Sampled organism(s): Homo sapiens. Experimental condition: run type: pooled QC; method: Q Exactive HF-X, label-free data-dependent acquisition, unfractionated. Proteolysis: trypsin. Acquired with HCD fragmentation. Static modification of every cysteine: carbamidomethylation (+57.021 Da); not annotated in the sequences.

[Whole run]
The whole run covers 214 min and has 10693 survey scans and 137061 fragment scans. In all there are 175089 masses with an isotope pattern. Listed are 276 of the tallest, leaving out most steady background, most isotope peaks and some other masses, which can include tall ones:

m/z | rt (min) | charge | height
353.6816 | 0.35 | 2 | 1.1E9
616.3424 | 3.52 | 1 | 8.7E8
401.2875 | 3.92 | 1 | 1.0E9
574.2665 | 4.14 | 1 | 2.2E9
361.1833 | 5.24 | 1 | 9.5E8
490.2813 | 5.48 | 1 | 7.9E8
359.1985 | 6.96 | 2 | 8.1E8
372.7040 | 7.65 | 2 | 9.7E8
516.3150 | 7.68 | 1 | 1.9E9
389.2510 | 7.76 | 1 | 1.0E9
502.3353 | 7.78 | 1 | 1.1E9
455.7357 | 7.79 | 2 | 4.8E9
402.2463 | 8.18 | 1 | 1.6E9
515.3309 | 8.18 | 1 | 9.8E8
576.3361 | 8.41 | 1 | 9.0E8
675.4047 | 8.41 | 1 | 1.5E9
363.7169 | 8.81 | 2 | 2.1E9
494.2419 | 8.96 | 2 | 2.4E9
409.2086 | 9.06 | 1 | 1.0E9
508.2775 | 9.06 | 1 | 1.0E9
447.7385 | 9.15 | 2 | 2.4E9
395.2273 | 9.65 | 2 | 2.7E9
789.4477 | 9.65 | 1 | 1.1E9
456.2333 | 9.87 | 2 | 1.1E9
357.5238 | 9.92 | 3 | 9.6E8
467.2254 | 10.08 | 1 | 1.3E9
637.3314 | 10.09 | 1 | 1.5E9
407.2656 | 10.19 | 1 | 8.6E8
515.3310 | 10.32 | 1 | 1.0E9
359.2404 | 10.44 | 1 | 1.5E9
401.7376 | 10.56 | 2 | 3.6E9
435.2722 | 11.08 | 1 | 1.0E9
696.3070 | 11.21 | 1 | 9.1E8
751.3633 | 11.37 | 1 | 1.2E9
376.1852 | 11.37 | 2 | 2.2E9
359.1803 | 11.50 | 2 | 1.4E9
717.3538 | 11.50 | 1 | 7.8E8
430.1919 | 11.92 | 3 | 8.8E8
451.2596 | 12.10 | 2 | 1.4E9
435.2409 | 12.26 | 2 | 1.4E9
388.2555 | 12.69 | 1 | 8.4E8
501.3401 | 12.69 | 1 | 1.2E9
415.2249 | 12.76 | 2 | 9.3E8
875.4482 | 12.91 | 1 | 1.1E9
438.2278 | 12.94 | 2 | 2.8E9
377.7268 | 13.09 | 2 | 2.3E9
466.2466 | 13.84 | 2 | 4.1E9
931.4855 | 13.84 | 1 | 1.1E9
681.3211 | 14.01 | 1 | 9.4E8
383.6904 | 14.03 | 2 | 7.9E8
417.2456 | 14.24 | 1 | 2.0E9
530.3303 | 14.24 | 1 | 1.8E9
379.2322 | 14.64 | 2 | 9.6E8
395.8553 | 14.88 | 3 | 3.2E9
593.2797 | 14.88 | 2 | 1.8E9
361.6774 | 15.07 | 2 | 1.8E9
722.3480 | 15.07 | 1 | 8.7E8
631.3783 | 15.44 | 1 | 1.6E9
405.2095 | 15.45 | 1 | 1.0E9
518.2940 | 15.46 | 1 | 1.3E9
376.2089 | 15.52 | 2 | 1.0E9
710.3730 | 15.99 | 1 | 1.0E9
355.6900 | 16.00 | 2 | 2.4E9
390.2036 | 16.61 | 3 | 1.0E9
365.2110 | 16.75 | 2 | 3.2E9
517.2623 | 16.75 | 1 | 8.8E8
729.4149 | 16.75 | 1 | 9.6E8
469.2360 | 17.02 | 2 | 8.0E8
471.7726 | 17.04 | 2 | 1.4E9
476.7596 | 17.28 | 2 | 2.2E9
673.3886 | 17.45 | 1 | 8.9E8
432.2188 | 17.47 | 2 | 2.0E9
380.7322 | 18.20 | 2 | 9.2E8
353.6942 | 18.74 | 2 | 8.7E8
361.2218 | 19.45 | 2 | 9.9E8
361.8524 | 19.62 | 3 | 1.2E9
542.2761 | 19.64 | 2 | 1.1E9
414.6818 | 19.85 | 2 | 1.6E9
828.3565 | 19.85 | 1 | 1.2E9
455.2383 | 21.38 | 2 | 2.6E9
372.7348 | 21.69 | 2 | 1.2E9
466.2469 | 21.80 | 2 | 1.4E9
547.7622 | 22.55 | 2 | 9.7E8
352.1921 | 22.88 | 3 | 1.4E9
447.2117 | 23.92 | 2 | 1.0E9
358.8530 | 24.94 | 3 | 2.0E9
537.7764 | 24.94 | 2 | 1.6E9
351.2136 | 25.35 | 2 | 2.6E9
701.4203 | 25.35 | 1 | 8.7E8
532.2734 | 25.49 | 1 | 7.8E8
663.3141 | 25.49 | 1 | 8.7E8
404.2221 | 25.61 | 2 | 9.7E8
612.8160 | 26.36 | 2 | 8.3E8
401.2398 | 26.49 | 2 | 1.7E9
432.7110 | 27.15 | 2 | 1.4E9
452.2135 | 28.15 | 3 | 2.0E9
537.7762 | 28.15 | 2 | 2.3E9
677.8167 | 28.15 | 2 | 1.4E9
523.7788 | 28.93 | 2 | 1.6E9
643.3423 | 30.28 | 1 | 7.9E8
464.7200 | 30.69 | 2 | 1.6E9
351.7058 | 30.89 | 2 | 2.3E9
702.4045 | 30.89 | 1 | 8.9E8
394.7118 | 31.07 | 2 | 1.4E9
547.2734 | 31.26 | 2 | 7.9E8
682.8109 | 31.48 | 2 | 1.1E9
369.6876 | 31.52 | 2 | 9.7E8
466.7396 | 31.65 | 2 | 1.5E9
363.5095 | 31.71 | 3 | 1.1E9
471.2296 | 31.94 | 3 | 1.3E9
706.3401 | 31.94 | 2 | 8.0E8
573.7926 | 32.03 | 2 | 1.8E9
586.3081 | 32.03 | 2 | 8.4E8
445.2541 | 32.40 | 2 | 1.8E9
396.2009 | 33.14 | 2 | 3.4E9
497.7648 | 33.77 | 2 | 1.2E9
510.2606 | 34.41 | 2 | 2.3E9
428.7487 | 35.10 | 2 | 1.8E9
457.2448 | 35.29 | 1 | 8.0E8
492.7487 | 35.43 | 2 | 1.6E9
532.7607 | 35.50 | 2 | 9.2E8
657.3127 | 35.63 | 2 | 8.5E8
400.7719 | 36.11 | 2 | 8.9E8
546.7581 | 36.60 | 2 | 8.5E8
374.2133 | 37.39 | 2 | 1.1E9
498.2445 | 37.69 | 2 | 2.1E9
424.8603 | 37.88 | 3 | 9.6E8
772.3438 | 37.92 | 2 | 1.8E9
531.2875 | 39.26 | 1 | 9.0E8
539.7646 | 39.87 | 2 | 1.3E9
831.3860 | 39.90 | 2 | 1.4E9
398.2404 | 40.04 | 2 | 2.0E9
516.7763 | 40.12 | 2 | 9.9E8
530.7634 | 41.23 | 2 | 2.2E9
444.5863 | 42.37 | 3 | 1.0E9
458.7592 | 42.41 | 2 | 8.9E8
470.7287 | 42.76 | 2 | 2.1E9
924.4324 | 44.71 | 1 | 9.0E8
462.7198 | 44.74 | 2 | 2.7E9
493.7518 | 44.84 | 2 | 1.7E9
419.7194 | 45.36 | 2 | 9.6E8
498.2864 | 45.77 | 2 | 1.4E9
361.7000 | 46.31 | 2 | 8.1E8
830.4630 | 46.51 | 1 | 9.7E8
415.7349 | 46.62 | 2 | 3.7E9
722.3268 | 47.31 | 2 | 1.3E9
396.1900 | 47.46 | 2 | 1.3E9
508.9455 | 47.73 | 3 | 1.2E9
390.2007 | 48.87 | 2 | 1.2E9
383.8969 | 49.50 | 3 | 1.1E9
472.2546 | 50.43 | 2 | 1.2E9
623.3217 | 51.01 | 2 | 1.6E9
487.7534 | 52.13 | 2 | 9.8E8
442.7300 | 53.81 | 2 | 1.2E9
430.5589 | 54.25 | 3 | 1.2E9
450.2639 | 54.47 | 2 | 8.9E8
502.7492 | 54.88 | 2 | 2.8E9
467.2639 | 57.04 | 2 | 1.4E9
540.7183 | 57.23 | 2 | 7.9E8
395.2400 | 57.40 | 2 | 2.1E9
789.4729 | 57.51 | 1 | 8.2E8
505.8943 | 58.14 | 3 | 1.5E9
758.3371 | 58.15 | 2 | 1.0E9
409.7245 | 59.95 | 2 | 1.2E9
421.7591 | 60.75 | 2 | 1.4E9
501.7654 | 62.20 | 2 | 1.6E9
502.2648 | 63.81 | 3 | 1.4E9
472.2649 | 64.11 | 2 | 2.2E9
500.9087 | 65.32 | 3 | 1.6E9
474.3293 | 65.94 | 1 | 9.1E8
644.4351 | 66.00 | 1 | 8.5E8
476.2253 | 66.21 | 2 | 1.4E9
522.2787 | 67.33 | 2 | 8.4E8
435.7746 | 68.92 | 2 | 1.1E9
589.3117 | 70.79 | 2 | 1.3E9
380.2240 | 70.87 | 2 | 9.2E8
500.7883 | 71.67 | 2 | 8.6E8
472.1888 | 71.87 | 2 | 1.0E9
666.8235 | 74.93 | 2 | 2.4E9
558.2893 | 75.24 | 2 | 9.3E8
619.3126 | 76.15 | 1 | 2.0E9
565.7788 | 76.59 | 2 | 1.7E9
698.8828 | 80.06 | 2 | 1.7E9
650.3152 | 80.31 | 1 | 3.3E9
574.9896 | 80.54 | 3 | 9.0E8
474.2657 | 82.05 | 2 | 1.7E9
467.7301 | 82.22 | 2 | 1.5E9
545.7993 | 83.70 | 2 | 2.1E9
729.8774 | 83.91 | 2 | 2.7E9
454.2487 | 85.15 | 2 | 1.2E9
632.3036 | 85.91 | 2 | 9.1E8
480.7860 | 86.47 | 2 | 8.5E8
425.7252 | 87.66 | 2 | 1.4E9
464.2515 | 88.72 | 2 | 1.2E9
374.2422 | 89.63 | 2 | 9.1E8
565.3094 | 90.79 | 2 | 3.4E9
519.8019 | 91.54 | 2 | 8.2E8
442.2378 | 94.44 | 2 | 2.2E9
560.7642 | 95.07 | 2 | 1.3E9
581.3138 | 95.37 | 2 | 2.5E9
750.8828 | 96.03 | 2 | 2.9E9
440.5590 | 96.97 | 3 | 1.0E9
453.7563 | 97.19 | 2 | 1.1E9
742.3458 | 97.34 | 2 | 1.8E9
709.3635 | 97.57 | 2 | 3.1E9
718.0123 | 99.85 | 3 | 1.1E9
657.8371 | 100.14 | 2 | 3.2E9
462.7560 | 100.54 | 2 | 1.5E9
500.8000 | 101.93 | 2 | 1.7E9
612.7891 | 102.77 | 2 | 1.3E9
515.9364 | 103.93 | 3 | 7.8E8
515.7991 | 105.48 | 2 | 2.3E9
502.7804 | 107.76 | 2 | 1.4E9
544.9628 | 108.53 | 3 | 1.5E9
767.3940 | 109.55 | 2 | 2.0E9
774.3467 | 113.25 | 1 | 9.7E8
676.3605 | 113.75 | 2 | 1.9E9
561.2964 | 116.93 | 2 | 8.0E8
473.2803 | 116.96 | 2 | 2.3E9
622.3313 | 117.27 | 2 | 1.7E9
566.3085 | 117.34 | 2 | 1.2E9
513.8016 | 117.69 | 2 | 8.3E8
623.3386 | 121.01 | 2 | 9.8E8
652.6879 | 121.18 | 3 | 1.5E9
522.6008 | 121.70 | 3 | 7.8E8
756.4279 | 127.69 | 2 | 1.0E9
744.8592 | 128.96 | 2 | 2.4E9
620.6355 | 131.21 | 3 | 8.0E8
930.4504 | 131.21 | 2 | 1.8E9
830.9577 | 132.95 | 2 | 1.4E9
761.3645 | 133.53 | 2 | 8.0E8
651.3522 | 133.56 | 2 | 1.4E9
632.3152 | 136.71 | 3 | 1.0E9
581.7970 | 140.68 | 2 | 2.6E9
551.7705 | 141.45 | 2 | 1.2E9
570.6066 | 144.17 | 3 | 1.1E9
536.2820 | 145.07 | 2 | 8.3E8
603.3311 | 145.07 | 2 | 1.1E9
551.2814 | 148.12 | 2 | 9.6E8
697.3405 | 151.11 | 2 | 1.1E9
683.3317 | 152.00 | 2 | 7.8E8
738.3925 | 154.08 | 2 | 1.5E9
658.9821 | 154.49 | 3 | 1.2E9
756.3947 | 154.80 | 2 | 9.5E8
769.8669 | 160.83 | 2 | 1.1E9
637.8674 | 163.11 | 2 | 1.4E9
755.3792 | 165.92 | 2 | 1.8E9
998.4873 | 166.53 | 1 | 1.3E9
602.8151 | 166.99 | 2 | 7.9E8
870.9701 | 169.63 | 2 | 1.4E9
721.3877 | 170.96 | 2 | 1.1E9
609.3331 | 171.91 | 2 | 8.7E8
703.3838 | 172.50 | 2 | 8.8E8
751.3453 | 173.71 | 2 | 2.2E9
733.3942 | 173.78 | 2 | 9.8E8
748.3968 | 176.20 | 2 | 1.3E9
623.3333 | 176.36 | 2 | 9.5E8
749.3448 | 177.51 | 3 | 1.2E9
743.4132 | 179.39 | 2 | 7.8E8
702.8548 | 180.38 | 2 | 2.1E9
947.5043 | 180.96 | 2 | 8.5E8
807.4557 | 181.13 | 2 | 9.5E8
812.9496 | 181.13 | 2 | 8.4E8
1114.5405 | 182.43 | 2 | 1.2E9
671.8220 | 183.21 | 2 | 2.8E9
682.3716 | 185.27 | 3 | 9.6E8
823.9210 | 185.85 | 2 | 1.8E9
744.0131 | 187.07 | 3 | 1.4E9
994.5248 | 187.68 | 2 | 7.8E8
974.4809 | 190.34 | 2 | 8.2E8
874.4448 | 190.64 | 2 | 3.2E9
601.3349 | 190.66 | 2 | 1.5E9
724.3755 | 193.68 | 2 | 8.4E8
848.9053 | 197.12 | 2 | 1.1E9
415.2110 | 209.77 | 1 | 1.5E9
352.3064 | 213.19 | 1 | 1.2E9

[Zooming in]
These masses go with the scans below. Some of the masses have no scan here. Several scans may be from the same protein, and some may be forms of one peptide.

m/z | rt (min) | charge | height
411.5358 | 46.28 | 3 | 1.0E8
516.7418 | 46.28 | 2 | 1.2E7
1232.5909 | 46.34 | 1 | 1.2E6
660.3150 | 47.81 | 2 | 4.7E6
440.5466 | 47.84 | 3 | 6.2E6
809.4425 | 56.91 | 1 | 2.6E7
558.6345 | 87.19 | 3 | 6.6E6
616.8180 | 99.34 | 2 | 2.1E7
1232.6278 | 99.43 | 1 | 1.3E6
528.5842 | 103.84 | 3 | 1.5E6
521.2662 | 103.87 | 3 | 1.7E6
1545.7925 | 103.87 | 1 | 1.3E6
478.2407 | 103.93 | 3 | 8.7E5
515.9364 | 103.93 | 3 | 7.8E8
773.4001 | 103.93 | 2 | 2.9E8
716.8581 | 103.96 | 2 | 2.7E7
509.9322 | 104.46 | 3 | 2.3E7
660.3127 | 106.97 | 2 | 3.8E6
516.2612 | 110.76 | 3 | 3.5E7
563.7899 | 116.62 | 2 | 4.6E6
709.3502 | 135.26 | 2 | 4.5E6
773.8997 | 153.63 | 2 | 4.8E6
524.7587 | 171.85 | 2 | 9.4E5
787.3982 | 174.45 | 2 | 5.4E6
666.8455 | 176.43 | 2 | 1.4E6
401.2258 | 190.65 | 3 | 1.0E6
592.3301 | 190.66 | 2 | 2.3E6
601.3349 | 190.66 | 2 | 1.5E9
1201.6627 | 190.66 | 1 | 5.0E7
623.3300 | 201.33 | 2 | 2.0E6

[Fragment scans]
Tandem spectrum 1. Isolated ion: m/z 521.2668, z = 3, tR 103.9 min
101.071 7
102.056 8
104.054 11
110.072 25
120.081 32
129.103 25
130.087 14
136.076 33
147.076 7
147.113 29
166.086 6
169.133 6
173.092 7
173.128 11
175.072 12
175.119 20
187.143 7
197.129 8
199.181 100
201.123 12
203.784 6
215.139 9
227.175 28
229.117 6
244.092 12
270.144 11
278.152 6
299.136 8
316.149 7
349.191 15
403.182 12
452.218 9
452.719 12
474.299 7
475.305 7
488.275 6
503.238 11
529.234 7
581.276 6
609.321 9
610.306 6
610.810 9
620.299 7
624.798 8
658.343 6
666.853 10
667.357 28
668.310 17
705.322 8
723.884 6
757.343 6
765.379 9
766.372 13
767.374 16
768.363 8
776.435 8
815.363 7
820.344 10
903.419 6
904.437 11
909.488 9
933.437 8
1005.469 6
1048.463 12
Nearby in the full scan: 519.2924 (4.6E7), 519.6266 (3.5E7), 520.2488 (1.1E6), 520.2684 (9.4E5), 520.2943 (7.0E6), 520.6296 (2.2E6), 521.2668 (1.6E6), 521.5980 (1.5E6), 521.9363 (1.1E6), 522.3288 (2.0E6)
Rank 1: LLSSLDIDH[Oxidation]NQYK
Reliability: 70%
Other contenders: none close
Peak assignments:
101.071  immonium Q
110.072  immonium H
129.103  y1-18
130.087  y1-17
136.076  immonium Y
147.076  y2-17(2+)
147.113  y1
199.181  a2
227.175  b2
316.149  int SLD
403.182  int SSLD
581.276  y9(2+)
624.798  y10(2+)
668.310  y11(2+)
705.322  y5
820.344  y6
933.437  y7
1048.463  y8

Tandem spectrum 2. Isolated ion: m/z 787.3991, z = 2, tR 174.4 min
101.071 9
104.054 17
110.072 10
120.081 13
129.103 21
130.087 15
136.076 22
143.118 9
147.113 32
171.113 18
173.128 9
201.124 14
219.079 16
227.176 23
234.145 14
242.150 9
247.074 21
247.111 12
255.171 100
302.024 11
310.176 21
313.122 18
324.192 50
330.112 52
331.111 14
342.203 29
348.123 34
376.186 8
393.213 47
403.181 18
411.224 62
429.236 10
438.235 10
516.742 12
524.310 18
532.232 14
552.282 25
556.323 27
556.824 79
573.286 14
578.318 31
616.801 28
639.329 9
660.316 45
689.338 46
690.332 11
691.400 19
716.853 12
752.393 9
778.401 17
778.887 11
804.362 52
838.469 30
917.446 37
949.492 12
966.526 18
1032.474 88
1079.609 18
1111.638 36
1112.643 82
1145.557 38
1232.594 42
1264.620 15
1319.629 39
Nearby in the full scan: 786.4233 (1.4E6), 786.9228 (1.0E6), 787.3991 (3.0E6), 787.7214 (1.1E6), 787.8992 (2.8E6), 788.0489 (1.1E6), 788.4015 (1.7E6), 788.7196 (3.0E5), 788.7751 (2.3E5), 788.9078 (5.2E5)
Rank 1: [Formyl]-LLSSLDIDHNQYK
Reliability: 90%
Other contenders: none close
Peak assignments:
101.071  immonium Q
110.072  immonium H
129.103  y1-18
130.087  y1-17
136.076  immonium Y
147.113  y1
173.128  int LS-28
201.124  int LS
227.176  a2
255.171  b2
310.176  y2
324.192  b3-18
342.203  b3
403.181  int SSLD
411.224  b4-18
429.236  b4
438.235  y3
516.742  y8(2+)
524.310  b5-18
552.282  y4
573.286  y9(2+)
616.801  y10(2+)
639.329  b6-18
660.316  y11(2+)
689.338  y5
716.853  y12(2+)
778.401  parent-18(2+)
778.887  parent-17(2+)
804.362  y6
917.446  y7
1032.474  y8
1145.557  y9
1232.594  y10
1264.620  b11
1319.629  y11

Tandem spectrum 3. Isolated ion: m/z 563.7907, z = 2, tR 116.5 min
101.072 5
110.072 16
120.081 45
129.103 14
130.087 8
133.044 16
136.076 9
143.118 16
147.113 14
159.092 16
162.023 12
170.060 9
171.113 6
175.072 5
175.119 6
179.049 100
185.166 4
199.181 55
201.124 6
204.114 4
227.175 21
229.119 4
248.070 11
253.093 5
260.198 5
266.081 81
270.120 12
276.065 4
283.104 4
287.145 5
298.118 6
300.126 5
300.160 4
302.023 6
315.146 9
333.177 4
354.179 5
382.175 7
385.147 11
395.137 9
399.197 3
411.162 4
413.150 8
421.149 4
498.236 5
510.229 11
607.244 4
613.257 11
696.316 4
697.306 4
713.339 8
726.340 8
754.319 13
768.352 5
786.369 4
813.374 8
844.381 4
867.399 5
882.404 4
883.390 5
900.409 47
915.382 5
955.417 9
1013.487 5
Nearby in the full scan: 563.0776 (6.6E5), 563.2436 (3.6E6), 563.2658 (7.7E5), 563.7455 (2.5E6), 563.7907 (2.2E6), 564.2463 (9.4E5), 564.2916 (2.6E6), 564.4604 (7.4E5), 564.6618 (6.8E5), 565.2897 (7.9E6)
Rank 1: LLSSLDIDHN
Reliability: 99%
Other contenders: none close
Peak assignments:
110.072  immonium H
199.181  a2
227.175  b2
253.093  y2-17
270.120  y2
385.147  y3
498.236  y4
613.257  y5
726.340  y6
813.374  y7
900.409  y8
1013.487  y9

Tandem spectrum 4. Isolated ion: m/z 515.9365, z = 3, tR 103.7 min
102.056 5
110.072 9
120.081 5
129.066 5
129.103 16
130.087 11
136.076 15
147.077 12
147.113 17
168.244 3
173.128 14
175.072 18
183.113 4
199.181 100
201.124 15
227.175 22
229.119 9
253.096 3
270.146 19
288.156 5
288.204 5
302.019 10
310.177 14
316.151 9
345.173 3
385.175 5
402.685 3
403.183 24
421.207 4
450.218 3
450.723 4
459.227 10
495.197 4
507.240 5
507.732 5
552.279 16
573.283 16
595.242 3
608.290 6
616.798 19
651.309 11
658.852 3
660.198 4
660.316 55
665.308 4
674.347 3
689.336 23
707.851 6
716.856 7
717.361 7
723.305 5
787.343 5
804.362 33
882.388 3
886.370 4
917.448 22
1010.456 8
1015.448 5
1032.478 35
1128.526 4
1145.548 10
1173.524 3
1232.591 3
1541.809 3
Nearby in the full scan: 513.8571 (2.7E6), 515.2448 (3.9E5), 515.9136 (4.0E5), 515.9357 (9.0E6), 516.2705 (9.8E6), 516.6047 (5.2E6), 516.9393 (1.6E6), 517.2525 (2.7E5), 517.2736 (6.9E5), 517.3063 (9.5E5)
Against scan 2, the neutral mass is about 28.00 Da lighter. Recurring here: that scan's y7, y8, y9, y9(2+), y10, y10(2+), y11(2+) and y12(2+). Shifted by that mass: scan 2's b2 to 227.175.
Rank 1: LLSSLDIDHNQYK
Reliability: 99%
Other contenders: none close
Peak assignments:
110.072  immonium H
129.103  y1-18
130.087  y1-17
136.076  immonium Y
147.077  y2-17(2+)
147.113  y1
173.128  int LS-28
175.072  int SS
183.113  int LS-18
199.181  a2
201.124  int LS
227.175  b2
229.119  int LD
270.146  int LSS-18
288.156  int LSS
310.177  y2
316.151  int SLD
345.173  y5(2+)
402.685  y6(2+)
403.183  int SSLD
421.207  y3-17
450.218  y7-18(2+)
459.227  y7(2+)
495.197  int DHNQ
507.732  y8-18(2+)
552.279  y4
573.283  y9(2+)
608.290  y10-17(2+)
616.798  y10(2+)
651.309  y11-18(2+)
660.316  y11(2+)
689.336  y5
707.851  y12-18(2+)
716.856  y12(2+)
717.361  y12(2+) 13C
787.343  y6-17
804.362  y6
917.448  y7
1015.448  y8-17
1032.478  y8
1128.526  y9-17
1145.548  y9
1232.591  y10

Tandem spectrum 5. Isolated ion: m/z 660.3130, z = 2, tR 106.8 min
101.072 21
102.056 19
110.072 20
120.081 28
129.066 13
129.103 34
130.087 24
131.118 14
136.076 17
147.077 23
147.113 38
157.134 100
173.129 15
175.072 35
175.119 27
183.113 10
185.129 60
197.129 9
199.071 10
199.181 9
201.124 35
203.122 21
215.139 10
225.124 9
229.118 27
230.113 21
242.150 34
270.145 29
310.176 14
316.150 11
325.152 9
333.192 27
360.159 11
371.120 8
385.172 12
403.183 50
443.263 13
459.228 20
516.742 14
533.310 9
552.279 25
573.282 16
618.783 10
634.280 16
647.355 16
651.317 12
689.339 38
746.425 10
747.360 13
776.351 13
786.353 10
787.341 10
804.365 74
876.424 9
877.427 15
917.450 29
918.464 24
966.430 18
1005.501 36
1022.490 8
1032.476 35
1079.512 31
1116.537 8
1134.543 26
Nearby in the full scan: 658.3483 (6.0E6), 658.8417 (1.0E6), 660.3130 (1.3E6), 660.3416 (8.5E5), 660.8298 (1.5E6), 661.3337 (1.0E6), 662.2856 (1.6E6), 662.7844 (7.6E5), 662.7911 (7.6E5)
Compared with scan 4, this peptide measures about 226.18 Da lighter. The peaks in common include scan 4's y2, y4, y5, y6, y7, y7(2+), y8 and y9(2+).
Rank 1: SSLDIDHNQYK
Reliability: 99%
Other contenders: none close
Peak assignments:
101.072  immonium Q
110.072  immonium H
129.103  y1-18
130.087  y1-17
136.076  immonium Y
147.077  a2
147.113  y1
175.072  b2
270.145  b3-18
310.176  y2
316.150  int SLD
385.172  b4-18
403.183  b4
459.228  y7(2+)
516.742  y8(2+)
552.279  y4
573.282  y9(2+)
651.317  parent-18(2+)
689.339  y5
786.353  y6-18
787.341  y6-17
804.365  y6
917.450  y7
1032.476  y8

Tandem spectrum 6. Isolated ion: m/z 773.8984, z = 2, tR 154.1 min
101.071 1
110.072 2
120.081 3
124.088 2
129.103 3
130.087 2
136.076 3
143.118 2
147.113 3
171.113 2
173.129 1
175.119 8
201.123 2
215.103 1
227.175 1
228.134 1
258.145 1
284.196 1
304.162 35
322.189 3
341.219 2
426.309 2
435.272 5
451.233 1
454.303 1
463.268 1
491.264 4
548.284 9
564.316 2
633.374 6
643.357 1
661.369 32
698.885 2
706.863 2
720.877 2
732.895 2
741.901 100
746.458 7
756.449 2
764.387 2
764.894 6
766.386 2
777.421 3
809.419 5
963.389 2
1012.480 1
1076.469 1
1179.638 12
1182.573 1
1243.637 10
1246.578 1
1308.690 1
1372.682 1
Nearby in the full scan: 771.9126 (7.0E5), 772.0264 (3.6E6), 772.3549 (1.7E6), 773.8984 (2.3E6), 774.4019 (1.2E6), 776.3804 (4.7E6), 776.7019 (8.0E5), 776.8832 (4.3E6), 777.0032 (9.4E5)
Rank 1: GLLGLLEEM[Oxidation]RDER
Reliability: 99%
Other contenders: none close
Peak assignments:
143.118  a2
171.113  b2
175.119  y1
284.196  b3
304.162  y2
341.219  b4
426.309  a5
454.303  b5
741.901  parent-64(2+)
764.894  parent-18(2+)
963.389  y7-17
1076.469  y8-17
1179.638  b11-64
1243.637  b11
1246.578  y10-17
1308.690  b12-64
1372.682  b12

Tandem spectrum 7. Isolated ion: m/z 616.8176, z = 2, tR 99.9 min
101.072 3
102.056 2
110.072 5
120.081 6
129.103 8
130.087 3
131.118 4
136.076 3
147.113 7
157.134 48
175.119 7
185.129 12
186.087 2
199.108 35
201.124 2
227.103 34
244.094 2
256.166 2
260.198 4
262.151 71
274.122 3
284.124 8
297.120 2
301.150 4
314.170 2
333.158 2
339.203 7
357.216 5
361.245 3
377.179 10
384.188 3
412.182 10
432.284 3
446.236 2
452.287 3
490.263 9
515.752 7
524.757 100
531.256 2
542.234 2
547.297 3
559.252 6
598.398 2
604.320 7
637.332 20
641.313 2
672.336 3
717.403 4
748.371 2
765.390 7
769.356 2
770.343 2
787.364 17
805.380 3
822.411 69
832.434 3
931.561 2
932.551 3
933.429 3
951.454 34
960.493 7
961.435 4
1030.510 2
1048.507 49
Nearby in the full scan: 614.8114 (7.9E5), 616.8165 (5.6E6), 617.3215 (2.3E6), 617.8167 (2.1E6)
Rank 1: AIPEGQFIDSR
Reliability: 99%
Other contenders: none close
Peak assignments:
101.072  immonium Q
102.056  immonium E
120.081  immonium F
157.134  a2
175.119  y1
185.129  b2
186.087  int GQ
199.108  int PE-28
227.103  int PE
262.151  y2
284.124  int PEG
333.158  int GQF
377.179  y3
412.182  int PEGQ
490.263  y4
515.752  y9-18(2+)
524.757  y9(2+)
559.252  int PEGQF
637.332  y5
672.336  int PEGQFI
748.371  y6-17
765.390  y6
805.380  y7-17
822.411  y7
951.454  y8
1048.507  y9

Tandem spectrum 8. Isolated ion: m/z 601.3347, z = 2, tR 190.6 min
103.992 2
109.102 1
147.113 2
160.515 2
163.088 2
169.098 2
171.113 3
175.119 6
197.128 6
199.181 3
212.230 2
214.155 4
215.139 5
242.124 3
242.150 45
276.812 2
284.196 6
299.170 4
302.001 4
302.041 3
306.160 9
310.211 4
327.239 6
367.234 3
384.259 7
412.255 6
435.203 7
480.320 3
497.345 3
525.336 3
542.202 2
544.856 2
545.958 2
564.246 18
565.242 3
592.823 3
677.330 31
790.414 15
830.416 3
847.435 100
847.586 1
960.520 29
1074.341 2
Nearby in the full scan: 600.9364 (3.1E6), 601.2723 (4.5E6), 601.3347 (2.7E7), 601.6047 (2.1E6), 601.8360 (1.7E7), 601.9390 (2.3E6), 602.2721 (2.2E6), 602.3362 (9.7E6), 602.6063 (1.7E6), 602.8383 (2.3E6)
Rank 1: AGLLGLLEEMR
Reliability: 99%
Other contenders: none close
Peak assignments:
171.113  int GL
175.119  y1
214.155  a3
242.150  b3
284.196  int GLL
306.160  y2
384.259  a5
412.255  b5
435.203  y3
497.345  a6
525.336  b6
564.246  y4
592.823  parent-17(2+)
677.330  y5
790.414  y6
830.416  y7-17
847.435  y7
960.520  y8

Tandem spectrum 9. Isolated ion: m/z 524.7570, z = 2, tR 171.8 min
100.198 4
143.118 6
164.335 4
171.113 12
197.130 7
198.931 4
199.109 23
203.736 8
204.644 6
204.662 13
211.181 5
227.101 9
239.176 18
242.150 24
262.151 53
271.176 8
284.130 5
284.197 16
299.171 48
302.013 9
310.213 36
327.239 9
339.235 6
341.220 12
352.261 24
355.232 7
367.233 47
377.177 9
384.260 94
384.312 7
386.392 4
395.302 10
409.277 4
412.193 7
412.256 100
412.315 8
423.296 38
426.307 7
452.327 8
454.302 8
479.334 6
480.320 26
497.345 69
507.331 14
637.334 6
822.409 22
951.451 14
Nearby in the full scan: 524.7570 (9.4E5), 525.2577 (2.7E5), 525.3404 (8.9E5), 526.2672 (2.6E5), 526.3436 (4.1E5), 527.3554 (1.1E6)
Against scan 7, the neutral mass is about 184.12 Da lighter. The peaks in common include that scan's y2, y3, y5, y7 and y8.
Rank 1: PEGQFIDSR
Reliability: 99%
Other contenders: none close
Peak assignments:
199.109  a2
227.101  b2
262.151  y2
284.130  b3
377.177  y3
637.334  y5
822.409  y7
951.451  y8

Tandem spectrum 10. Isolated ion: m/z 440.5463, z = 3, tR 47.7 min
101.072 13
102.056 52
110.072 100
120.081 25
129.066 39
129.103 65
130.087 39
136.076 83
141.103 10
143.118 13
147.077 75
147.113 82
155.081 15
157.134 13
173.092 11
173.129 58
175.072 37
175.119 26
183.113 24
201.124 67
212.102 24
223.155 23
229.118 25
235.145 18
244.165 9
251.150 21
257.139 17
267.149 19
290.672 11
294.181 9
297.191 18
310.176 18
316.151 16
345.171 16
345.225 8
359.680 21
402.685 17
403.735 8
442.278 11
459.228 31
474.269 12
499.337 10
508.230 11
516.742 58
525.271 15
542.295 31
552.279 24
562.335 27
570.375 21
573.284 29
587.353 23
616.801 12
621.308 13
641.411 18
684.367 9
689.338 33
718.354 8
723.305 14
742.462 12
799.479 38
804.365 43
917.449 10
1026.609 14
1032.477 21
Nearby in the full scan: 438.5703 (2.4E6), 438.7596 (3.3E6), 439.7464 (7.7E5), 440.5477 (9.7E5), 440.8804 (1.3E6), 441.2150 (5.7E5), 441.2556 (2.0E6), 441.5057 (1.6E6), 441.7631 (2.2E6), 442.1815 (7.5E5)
Same neutral mass as scan 5, at another charge, but 59 min earlier. The peaks in common include scan 5's y4, y5, y6, y7, y7(2+), y8, y8(2+) and y9(2+).
Rank 1: SSLDIDHNQYK
Reliability: 99%
Other contenders: none close
Peak assignments:
101.072  immonium Q
110.072  immonium H
129.103  y1-18
130.087  y1-17
136.076  immonium Y
147.077  a2
147.113  y1
173.129  int SL-28
175.072  b2
183.113  int SL-18
201.124  int SL
229.118  int LD
310.176  y2
316.151  int SLD
345.171  y5(2+)
402.685  y6(2+)
459.228  y7(2+)
508.230  y8-17(2+)
516.742  y8(2+)
552.279  y4
573.284  y9(2+)
616.801  y10(2+)
689.338  y5
804.365  y6
917.449  y7
1032.477  y8

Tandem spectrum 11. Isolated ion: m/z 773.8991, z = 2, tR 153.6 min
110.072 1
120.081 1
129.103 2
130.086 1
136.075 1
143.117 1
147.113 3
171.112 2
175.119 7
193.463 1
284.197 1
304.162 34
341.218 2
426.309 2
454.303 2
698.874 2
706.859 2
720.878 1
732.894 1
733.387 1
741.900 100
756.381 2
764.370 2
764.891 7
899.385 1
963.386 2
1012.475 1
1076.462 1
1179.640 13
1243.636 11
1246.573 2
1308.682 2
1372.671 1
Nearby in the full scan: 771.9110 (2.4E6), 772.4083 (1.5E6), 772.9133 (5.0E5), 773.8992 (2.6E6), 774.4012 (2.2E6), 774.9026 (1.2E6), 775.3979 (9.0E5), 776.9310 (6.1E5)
The same precursor as scan 6. The peaks in common include that scan's b2, b3, b4, b5, b11, b12, y1 and y2.
Rank 1: GLLGLLEEM[Oxidation]RDER
Reliability: 99%
Other contenders: none close
Peak assignments:
143.117  a2
171.112  b2
175.119  y1
284.197  b3
304.162  y2
341.218  b4
426.309  a5
454.303  b5
741.900  parent-64(2+)
764.891  parent-18(2+)
963.386  y7-17
1076.462  y8-17
1179.640  b11-64
1243.636  b11
1246.573  y10-17
1308.682  b12-64
1372.671  b12

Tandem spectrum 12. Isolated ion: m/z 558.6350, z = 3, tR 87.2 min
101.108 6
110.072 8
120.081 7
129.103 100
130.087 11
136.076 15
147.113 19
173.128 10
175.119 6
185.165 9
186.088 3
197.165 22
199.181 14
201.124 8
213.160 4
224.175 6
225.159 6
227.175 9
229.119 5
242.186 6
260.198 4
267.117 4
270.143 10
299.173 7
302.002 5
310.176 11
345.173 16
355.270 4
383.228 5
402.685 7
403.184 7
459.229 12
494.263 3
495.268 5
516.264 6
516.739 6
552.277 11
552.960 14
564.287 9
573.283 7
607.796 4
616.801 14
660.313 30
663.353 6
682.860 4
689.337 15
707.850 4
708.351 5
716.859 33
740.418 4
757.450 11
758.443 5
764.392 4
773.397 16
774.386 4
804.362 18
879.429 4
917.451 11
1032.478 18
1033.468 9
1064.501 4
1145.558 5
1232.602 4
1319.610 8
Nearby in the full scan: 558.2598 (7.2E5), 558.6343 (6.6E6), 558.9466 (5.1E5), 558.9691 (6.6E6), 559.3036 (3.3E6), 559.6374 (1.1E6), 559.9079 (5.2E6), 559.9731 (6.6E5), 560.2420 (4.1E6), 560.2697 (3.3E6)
Relative to scan 4, the neutral mass is about 128.10 Da heavier. Recurring here: that scan's y7(2+), y8, y9, y9(2+), y10, y10(2+), y11(2+) and y12(2+). Shifted by that mass: scan 4's b2 to 355.270 (b3 here).
Rank 1: KLLSSLDIDHNQYK
Reliability: 99%
Other contenders: none close
Peak assignments:
101.108  a1
110.072  immonium H
129.103  y1-18
130.087  y1-17
136.076  immonium Y
147.113  y1
173.128  int LS-28
199.181  int LL-28
201.124  int LS
224.175  b2-18
225.159  b2-17
227.175  int LL
229.119  int LD
242.186  b2
310.176  y2
345.173  y5(2+)
355.270  b3
402.685  y6(2+)
403.184  int SSLD
459.229  y7(2+)
516.739  y8(2+)
552.277  y4
552.960  parent-17(3+)
564.287  y9-18(2+)
573.283  y9(2+)
607.796  y10-18(2+)
616.801  y10(2+)
660.313  y11(2+)
682.860  b12(2+)
689.337  y5
707.850  y12-18(2+)
708.351  y12-17(2+)
716.859  y12(2+)
740.418  b7-17
757.450  b7
764.392  b13(2+)
773.397  y13(2+)
804.362  y6
917.451  y7
1032.478  y8
1145.558  y9
1232.602  y10
1319.610  y11

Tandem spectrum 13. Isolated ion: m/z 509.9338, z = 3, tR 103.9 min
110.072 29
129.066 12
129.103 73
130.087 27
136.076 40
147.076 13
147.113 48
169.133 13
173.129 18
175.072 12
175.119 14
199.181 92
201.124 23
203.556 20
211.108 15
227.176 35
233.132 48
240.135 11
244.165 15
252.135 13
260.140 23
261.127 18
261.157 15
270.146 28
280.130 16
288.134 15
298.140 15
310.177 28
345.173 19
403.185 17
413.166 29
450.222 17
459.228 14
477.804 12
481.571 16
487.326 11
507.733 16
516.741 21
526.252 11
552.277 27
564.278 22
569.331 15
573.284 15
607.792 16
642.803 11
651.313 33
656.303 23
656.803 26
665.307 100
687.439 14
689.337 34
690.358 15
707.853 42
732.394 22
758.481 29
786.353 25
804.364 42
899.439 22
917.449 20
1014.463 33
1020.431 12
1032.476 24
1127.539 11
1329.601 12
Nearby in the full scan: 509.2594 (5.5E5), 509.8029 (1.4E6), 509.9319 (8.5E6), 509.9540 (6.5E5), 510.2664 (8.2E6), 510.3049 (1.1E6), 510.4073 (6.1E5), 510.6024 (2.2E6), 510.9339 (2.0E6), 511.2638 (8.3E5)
Rank 1: unidentified

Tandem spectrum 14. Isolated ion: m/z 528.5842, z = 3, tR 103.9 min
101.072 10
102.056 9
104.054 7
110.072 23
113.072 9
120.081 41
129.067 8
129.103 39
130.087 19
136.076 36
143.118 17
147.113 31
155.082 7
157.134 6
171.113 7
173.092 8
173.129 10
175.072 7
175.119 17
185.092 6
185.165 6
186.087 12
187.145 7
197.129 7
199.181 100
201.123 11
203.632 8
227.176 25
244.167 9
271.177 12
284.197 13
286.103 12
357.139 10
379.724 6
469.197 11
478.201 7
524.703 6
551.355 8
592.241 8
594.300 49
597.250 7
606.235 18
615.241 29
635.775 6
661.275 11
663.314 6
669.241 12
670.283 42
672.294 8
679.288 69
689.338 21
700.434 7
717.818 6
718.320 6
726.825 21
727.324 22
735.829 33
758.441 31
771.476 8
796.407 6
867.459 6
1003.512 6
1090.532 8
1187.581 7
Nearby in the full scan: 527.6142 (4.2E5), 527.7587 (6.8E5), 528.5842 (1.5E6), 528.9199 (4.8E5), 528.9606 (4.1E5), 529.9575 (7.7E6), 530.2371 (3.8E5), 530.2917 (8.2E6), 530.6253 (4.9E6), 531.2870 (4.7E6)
Against scan 4, the neutral mass is about 37.94 Da heavier. Shared peaks include scan 4's b2, y1 and y5. Shifted by that mass, divided by the ion's charge: scan 4's y7(2+) to 478.201, y10(2+) to 635.775, y11(2+) to 679.288, y12(2+) to 735.829.
Rank 1: LLSSLDIDHNQYK + a calcium ion in place of two protons (+37.947 Da) (site open)
Reliability: 90%
Other contenders: none close
Peak assignments:
101.072  immonium Q
110.072  immonium H
129.103  y1-18
130.087  y1-17
136.076  immonium Y
147.113  y1
173.129  int LS-28
175.072  int SS
199.181  a2
201.123  int LS
227.176  b2
469.197  y7-18(2+)
478.201  y7(2+)
635.775  y10(2+)
670.283  y11-18(2+)
679.288  y11(2+)
689.338  y5
726.825  y12-18(2+)
727.324  y12-17(2+)
735.829  y12(2+)

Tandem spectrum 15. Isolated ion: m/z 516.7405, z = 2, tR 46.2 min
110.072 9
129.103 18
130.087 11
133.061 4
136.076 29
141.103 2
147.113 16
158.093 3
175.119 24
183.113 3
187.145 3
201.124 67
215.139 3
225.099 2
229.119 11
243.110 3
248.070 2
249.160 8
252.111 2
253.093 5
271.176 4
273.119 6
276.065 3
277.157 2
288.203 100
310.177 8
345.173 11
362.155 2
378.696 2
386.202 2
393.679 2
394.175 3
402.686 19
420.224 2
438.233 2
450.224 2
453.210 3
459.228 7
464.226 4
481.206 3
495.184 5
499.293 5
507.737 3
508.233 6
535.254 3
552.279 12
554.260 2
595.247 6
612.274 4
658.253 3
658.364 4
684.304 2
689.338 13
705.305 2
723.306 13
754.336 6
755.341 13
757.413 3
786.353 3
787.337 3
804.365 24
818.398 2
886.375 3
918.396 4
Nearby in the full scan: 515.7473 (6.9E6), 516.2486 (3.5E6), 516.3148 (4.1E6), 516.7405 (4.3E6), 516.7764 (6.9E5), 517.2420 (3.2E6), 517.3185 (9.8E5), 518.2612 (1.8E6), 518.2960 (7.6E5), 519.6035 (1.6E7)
Against scan 5, the neutral mass is about 287.14 Da lighter. Shared peaks include that scan's y1, y2, y4, y5, y6 and y7(2+).
Rank 1: DIDHNQYK
Reliability: 99%
Other contenders: none close
Peak assignments:
110.072  immonium H
129.103  y1-18
130.087  y1-17
136.076  immonium Y
147.113  y1
201.124  a2
225.099  int DH-28
229.119  b2
243.110  int NQ
252.111  int HN
253.093  int DH
310.177  y2
345.173  y5(2+)
362.155  b6(2+)
393.679  y6-18(2+)
394.175  y6-17(2+)
402.686  y6(2+)
420.224  y3-18
438.233  y3
450.224  y7-18(2+)
453.210  a4
459.228  y7(2+)
481.206  b4
507.737  parent-18(2+)
508.233  parent-17(2+)
535.254  y4-17
552.279  y4
595.247  b5
689.338  y5
723.306  b6
786.353  y6-18
787.337  y6-17
804.365  y6
886.375  b7

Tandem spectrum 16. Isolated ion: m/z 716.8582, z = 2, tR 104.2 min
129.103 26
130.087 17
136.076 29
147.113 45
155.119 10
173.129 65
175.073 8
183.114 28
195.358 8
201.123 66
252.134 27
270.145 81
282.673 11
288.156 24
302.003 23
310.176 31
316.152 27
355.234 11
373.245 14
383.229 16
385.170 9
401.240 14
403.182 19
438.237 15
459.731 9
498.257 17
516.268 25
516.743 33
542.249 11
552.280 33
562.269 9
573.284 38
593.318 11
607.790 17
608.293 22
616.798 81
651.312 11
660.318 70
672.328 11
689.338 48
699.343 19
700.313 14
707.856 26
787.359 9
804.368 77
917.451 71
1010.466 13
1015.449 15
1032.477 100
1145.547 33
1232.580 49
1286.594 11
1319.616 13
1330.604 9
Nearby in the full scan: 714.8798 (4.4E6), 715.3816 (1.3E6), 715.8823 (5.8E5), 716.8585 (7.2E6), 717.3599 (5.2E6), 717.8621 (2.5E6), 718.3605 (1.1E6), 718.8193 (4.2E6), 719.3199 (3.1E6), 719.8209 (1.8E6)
Relative to scan 10, this peptide measures about 113.08 Da heavier. The peaks in common include that scan's y4, y5, y6, y7, y8, y8(2+), y9(2+) and y10(2+). Shifted by that mass: scan 10's b2 to 288.156 (b3 here).
Rank 1: LSSLDIDHNQYK
Reliability: 99%
Other contenders: none close
Peak assignments:
129.103  y1-18
130.087  y1-17
136.076  immonium Y
147.113  y1
173.129  a2
175.073  int SS
183.114  b2-18
201.123  b2
270.145  b3-18
288.156  b3
310.176  y2
316.152  int SLD
373.245  a4
383.229  b4-18
401.240  b4
403.182  int SSLD
438.237  y3
498.257  b5-18
516.268  b5
516.743  y8(2+)
552.280  y4
562.269  b10(2+)
573.284  y9(2+)
607.790  y10-18(2+)
608.293  y10-17(2+)
616.798  y10(2+)
651.312  y11-18(2+)
660.318  y11(2+)
689.338  y5
707.856  parent-18(2+)
804.368  y6
917.451  y7
1015.449  y8-17
1032.477  y8
1145.547  y9
1232.580  y10
1286.594  b11
1319.616  y11

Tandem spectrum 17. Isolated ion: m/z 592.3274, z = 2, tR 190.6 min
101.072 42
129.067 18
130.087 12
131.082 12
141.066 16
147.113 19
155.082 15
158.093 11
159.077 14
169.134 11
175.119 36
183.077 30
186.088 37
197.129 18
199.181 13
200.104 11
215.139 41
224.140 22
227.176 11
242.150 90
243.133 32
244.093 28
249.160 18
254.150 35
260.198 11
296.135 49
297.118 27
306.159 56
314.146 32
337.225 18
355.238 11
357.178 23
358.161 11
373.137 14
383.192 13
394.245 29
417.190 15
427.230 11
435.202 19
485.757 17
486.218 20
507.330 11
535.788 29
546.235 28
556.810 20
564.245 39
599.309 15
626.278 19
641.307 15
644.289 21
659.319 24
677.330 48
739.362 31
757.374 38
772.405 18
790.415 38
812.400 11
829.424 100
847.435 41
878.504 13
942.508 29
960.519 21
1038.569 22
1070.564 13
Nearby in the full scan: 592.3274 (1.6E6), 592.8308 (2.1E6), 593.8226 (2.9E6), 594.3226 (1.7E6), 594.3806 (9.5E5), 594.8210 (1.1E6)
Rank 1: no peptide assigned

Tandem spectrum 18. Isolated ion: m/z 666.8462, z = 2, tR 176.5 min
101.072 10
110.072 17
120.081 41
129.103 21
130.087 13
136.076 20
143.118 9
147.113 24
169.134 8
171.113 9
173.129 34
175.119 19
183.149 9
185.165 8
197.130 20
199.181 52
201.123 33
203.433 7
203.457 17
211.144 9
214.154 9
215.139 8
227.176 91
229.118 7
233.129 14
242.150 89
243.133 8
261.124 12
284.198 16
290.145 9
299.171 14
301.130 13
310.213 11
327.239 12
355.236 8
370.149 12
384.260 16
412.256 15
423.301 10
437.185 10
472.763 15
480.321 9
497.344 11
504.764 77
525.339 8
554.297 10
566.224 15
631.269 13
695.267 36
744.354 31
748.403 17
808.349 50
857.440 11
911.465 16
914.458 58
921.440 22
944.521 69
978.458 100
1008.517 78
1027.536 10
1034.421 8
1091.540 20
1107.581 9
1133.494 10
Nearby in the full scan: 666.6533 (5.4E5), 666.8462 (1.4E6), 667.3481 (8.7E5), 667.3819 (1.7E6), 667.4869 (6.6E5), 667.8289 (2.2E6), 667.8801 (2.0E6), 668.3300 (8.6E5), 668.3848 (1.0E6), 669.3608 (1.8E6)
Against scan 8, the neutral mass is about 131.02 Da heavier. Recurring here: scan 8's b3, b5 and b6. Moved by the same mass: scan 8's y2 to 437.185 (y3 here), y3 to 566.224 (y4 here), y4 to 695.267 (y5 here), y5 to 808.349 (y6 here), y6 to 921.440 (y7 here).
Rank 1: AGLLGLLEEM[Oxidation]RD
Reliability: 99%
Other contenders: none close
Peak assignments:
101.072  a2
214.154  a3
242.150  b3
284.198  int GLL
290.145  y2
327.239  a4
355.236  b4
384.260  a5
412.256  b5
437.185  y3
497.344  a6
525.339  b6
566.224  y4
631.269  y5-64
695.267  y5
744.354  y6-64
808.349  y6
857.440  y7-64
914.458  y8-64
921.440  y7
978.458  y8
1027.536  y9-64
1091.540  y9

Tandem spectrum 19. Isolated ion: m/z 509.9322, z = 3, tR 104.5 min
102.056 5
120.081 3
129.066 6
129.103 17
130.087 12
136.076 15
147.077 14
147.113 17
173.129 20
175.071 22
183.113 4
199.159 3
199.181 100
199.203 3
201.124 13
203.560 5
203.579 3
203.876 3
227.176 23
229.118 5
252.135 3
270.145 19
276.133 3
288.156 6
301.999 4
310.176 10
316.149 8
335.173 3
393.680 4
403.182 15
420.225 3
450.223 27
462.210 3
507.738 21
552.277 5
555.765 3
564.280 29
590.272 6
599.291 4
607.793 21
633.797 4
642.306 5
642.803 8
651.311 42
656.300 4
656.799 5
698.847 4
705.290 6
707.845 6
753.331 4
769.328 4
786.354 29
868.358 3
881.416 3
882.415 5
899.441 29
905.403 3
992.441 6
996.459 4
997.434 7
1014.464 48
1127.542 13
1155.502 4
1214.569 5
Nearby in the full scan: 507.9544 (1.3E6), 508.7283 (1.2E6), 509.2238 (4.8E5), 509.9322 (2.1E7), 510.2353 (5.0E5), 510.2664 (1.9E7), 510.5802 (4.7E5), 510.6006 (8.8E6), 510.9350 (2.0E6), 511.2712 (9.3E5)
Against scan 4, the neutral mass is about 18.01 Da lighter. The peaks in common include scan 4's b2, y1, y2 and y4. Shifted by that mass, divided by the ion's charge: scan 4's y6 to 786.354, y6(2+) to 393.680, y7 to 899.441, y7(2+) to 450.223, y8 to 1014.464.
Rank 1: LLSSLDID[Dehydrated]HNQYK
Reliability: 80%
Other contenders: none close
Peak assignments:
129.103  y1-18
130.087  y1-17
136.076  immonium Y
147.077  y2-17(2+)
147.113  y1
173.129  int LS-28
175.071  int SS
183.113  int LS-18
199.181  a2
201.124  int LS
227.176  b2
229.118  int LD
270.145  int LSS-18
288.156  int LSS
310.176  y2
316.149  int SLD
393.680  y6(2+)
403.182  int SSLD
420.225  y3-18
450.223  y7(2+)
462.210  int ID[Dehydrated]HN
507.738  y8(2+)
552.277  y4
555.765  y9-17(2+)
564.280  y9(2+)
607.793  y10(2+)
642.306  y11-18(2+)
642.803  y11-17(2+)
651.311  y11(2+)
698.847  y12-18(2+)
707.845  y12(2+)
769.328  y6-17
786.354  y6
881.416  y7-18
882.415  y7-17
899.441  y7
996.459  y8-18
997.434  y8-17
1014.464  y8
1127.542  y9
1214.569  y10

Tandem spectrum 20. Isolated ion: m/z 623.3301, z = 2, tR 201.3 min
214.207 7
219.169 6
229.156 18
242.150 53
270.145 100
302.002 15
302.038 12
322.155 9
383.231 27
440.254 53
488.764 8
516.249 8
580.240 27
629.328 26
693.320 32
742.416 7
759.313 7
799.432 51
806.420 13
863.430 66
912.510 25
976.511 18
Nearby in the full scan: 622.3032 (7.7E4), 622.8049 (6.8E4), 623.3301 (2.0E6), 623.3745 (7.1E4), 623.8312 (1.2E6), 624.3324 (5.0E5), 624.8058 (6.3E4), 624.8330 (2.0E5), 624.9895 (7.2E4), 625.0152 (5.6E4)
Rank 1: [Formyl]-AGLLGLLEEM[Oxidation]R
Reliability: 90%
Other contenders: none close
Peak assignments:
242.150  a3
270.145  b3
322.155  y2
383.231  b4
440.254  b5
488.764  y8(2+)
580.240  y4
629.328  y5-64
693.320  y5
742.416  y6-64
799.432  y7-64
806.420  y6
863.430  y7
976.511  y8

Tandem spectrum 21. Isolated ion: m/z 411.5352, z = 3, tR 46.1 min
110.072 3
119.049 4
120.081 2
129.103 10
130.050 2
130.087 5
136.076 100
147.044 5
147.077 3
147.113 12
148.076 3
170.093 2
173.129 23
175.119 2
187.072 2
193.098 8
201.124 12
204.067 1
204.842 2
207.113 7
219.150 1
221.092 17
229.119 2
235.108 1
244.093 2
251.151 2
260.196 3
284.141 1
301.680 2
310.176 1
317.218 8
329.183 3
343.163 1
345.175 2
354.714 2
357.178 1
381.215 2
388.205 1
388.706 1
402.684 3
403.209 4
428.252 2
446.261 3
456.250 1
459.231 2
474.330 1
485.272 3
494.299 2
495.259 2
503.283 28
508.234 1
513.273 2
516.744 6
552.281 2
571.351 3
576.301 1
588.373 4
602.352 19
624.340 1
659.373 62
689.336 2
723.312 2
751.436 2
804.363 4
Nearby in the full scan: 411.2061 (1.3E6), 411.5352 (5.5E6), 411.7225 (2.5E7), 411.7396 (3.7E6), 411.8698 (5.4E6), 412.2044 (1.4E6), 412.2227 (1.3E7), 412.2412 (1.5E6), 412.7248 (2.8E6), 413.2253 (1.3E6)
Against scan 5, the neutral mass is about 87.03 Da lighter. The peaks in common include scan 5's y1, y2, y4, y5, y6, y7(2+) and y8(2+).
Rank 1: SLDIDHNQYK
Reliability: 99%
Other contenders: none close
Peak assignments:
110.072  immonium H
129.103  y1-18
130.087  y1-17
136.076  immonium Y
147.077  y2-17(2+)
147.113  y1
173.129  a2
201.124  b2
229.119  int LD
310.176  y2
345.175  y5(2+)
402.684  y6(2+)
459.231  y7(2+)
508.234  y8-17(2+)
516.744  y8(2+)
552.281  y4
689.336  y5
804.363  y6

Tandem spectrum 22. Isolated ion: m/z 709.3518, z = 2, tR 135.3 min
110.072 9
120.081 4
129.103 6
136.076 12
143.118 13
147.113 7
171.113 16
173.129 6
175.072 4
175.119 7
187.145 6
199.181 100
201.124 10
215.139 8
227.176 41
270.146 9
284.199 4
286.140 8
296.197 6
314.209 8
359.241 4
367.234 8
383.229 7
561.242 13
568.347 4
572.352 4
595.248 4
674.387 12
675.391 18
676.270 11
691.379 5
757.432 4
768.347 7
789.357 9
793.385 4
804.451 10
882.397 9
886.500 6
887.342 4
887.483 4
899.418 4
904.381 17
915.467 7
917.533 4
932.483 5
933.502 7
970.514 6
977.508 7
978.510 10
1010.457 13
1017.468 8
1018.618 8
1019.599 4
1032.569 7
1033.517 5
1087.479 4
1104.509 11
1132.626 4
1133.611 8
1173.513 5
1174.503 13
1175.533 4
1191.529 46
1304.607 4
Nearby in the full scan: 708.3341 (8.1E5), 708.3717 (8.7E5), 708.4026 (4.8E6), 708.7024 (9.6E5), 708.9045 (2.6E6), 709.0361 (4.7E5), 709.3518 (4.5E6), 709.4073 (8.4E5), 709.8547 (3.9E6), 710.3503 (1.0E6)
Compared with scan 4, the neutral mass is about 128.10 Da lighter. Shared peaks include that scan's b2. Moved by the same mass: that scan's y5 to 561.242 (y4 here), y6 to 676.270 (y5 here), y7 to 789.357 (y6 here), y8 to 904.381 (y7 here), y9 to 1017.468 (y8 here).
Rank 1: LLSSLDIDHNQY
Reliability: 99%
Other contenders: none close
Peak assignments:
110.072  immonium H
136.076  immonium Y
173.129  int LS-28
175.072  int SS
199.181  a2
201.124  int LS
227.176  b2
296.197  b3-18
314.209  b3
383.229  b4-18
561.242  y4
676.270  y5
789.357  y6
904.381  y7
1017.468  y8
1087.479  y9-17
1104.509  y9
1173.513  y10-18
1174.503  y10-17
1191.529  y10
1304.607  y11

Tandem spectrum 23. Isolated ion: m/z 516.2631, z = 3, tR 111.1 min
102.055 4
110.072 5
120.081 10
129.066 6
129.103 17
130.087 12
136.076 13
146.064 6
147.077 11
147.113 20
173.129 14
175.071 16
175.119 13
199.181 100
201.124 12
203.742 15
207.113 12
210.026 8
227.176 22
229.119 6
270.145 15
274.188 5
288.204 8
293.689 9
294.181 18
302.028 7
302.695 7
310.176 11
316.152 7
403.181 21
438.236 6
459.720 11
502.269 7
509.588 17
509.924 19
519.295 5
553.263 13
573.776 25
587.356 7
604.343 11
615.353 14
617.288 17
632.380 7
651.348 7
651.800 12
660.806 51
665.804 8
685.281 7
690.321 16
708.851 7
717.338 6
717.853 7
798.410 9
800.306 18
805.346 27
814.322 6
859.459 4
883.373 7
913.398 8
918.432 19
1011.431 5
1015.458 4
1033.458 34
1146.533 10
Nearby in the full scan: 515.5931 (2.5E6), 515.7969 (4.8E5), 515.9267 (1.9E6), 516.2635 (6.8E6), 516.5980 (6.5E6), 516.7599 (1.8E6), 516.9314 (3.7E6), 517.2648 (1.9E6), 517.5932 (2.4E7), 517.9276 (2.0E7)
Relative to scan 4, the neutral mass is about 0.98 Da heavier. Recurring here: that scan's b2, y1 and y2. Moved by the same mass, divided by the ion's charge: that scan's y4 to 553.263, y5 to 690.321, y6 to 805.346, y6(2+) to 403.181, y7 to 918.432.
Rank 1: LLSSLDIDHN[Deamidated]QYK
Reliability: 95%
Other contenders: none close
Peak assignments:
110.072  immonium H
129.103  y1-18
130.087  y1-17
136.076  immonium Y
147.077  y2-17(2+)
147.113  y1
173.129  int LS-28
175.071  int SS
199.181  a2
201.124  int LS
227.176  b2
229.119  int LD
310.176  y2
316.152  int SLD
403.181  y6(2+)
438.236  y3
459.720  y7(2+)
553.263  y4
573.776  y9(2+)
617.288  y10(2+)
651.800  y11-18(2+)
660.806  y11(2+)
690.321  y5
805.346  y6
918.432  y7
1015.458  y8-18
1033.458  y8
1146.533  y9

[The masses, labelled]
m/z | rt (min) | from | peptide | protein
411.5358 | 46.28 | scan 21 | SLDIDHNQYK | MYH7 (or a close relative)
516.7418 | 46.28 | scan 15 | DIDHNQYK | MYH7 (or a close relative)
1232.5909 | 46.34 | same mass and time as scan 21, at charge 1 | SLDIDHNQYK | MYH7 (or a close relative)
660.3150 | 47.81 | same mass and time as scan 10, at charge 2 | SSLDIDHNQYK | MYH7 (or a close relative)
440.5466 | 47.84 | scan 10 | SSLDIDHNQYK | MYH7 (or a close relative)
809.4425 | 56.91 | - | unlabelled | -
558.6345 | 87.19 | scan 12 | KLLSSLDIDHNQYK | MYH7 (or a close relative)
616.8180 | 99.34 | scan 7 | AIPEGQFIDSR | MYH7 (or a close relative)
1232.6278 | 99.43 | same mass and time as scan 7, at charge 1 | AIPEGQFIDSR | MYH7 (or a close relative)
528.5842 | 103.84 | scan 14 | LLSSLDIDHNQYK + a calcium ion in place of two protons (+37.947 Da) (site open) | MYH7 (or a close relative)
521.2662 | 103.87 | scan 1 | LLSSLDIDH[Oxidation]NQYK (uncertain) | MYH7 (or a close relative), if the peptide is right
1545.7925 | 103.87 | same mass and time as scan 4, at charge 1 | LLSSLDIDHNQYK | MYH7 (or a close relative)
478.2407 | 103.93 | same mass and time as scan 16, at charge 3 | LSSLDIDHNQYK | MYH7 (or a close relative)
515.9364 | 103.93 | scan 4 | LLSSLDIDHNQYK | MYH7 (or a close relative)
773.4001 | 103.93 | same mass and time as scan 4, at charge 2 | LLSSLDIDHNQYK | MYH7 (or a close relative)
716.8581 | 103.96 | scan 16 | LSSLDIDHNQYK | MYH7 (or a close relative)
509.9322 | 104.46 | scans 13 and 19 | LLSSLDID[Dehydrated]HNQYK (uncertain) | MYH7 (or a close relative), if the peptide is right
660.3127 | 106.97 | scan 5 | SSLDIDHNQYK | MYH7 (or a close relative)
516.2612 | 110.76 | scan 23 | LLSSLDIDHN[Deamidated]QYK | MYH7 (or a close relative)
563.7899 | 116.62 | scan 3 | LLSSLDIDHN | MYH7 (or a close relative)
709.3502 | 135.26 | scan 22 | LLSSLDIDHNQY | MYH7 (or a close relative)
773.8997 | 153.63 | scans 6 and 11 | GLLGLLEEM[Oxidation]RDER | MYH7 (or a close relative)
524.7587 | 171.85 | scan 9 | PEGQFIDSR | MYH7 (or a close relative)
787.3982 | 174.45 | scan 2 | [Formyl]-LLSSLDIDHNQYK | MYH7 (or a close relative)
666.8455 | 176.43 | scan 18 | AGLLGLLEEM[Oxidation]RD | MYH7 (or a close relative)
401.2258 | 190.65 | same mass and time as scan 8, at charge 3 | AGLLGLLEEMR | MYH7 (or a close relative)
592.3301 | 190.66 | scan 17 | unlabelled | -
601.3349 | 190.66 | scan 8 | AGLLGLLEEMR | MYH7 (or a close relative)
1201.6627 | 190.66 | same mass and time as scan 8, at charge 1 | AGLLGLLEEMR | MYH7 (or a close relative)
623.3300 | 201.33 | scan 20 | [Formyl]-AGLLGLLEEM[Oxidation]R | MYH7 (or a close relative)

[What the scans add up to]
- Scans 2, 3, 4, 5, 6, 7, 8, 9, 10, 11, 12, 14, 15, 16, 18, 20, 21, 22 and 23: 13 peptides of Myosin-7 (MYH7, P12883). These scans cover residues 729-739, 744-757 and 767-780 of its 1935 residues. Each could also come from a close relative. Scans 1 and 19 may belong here too.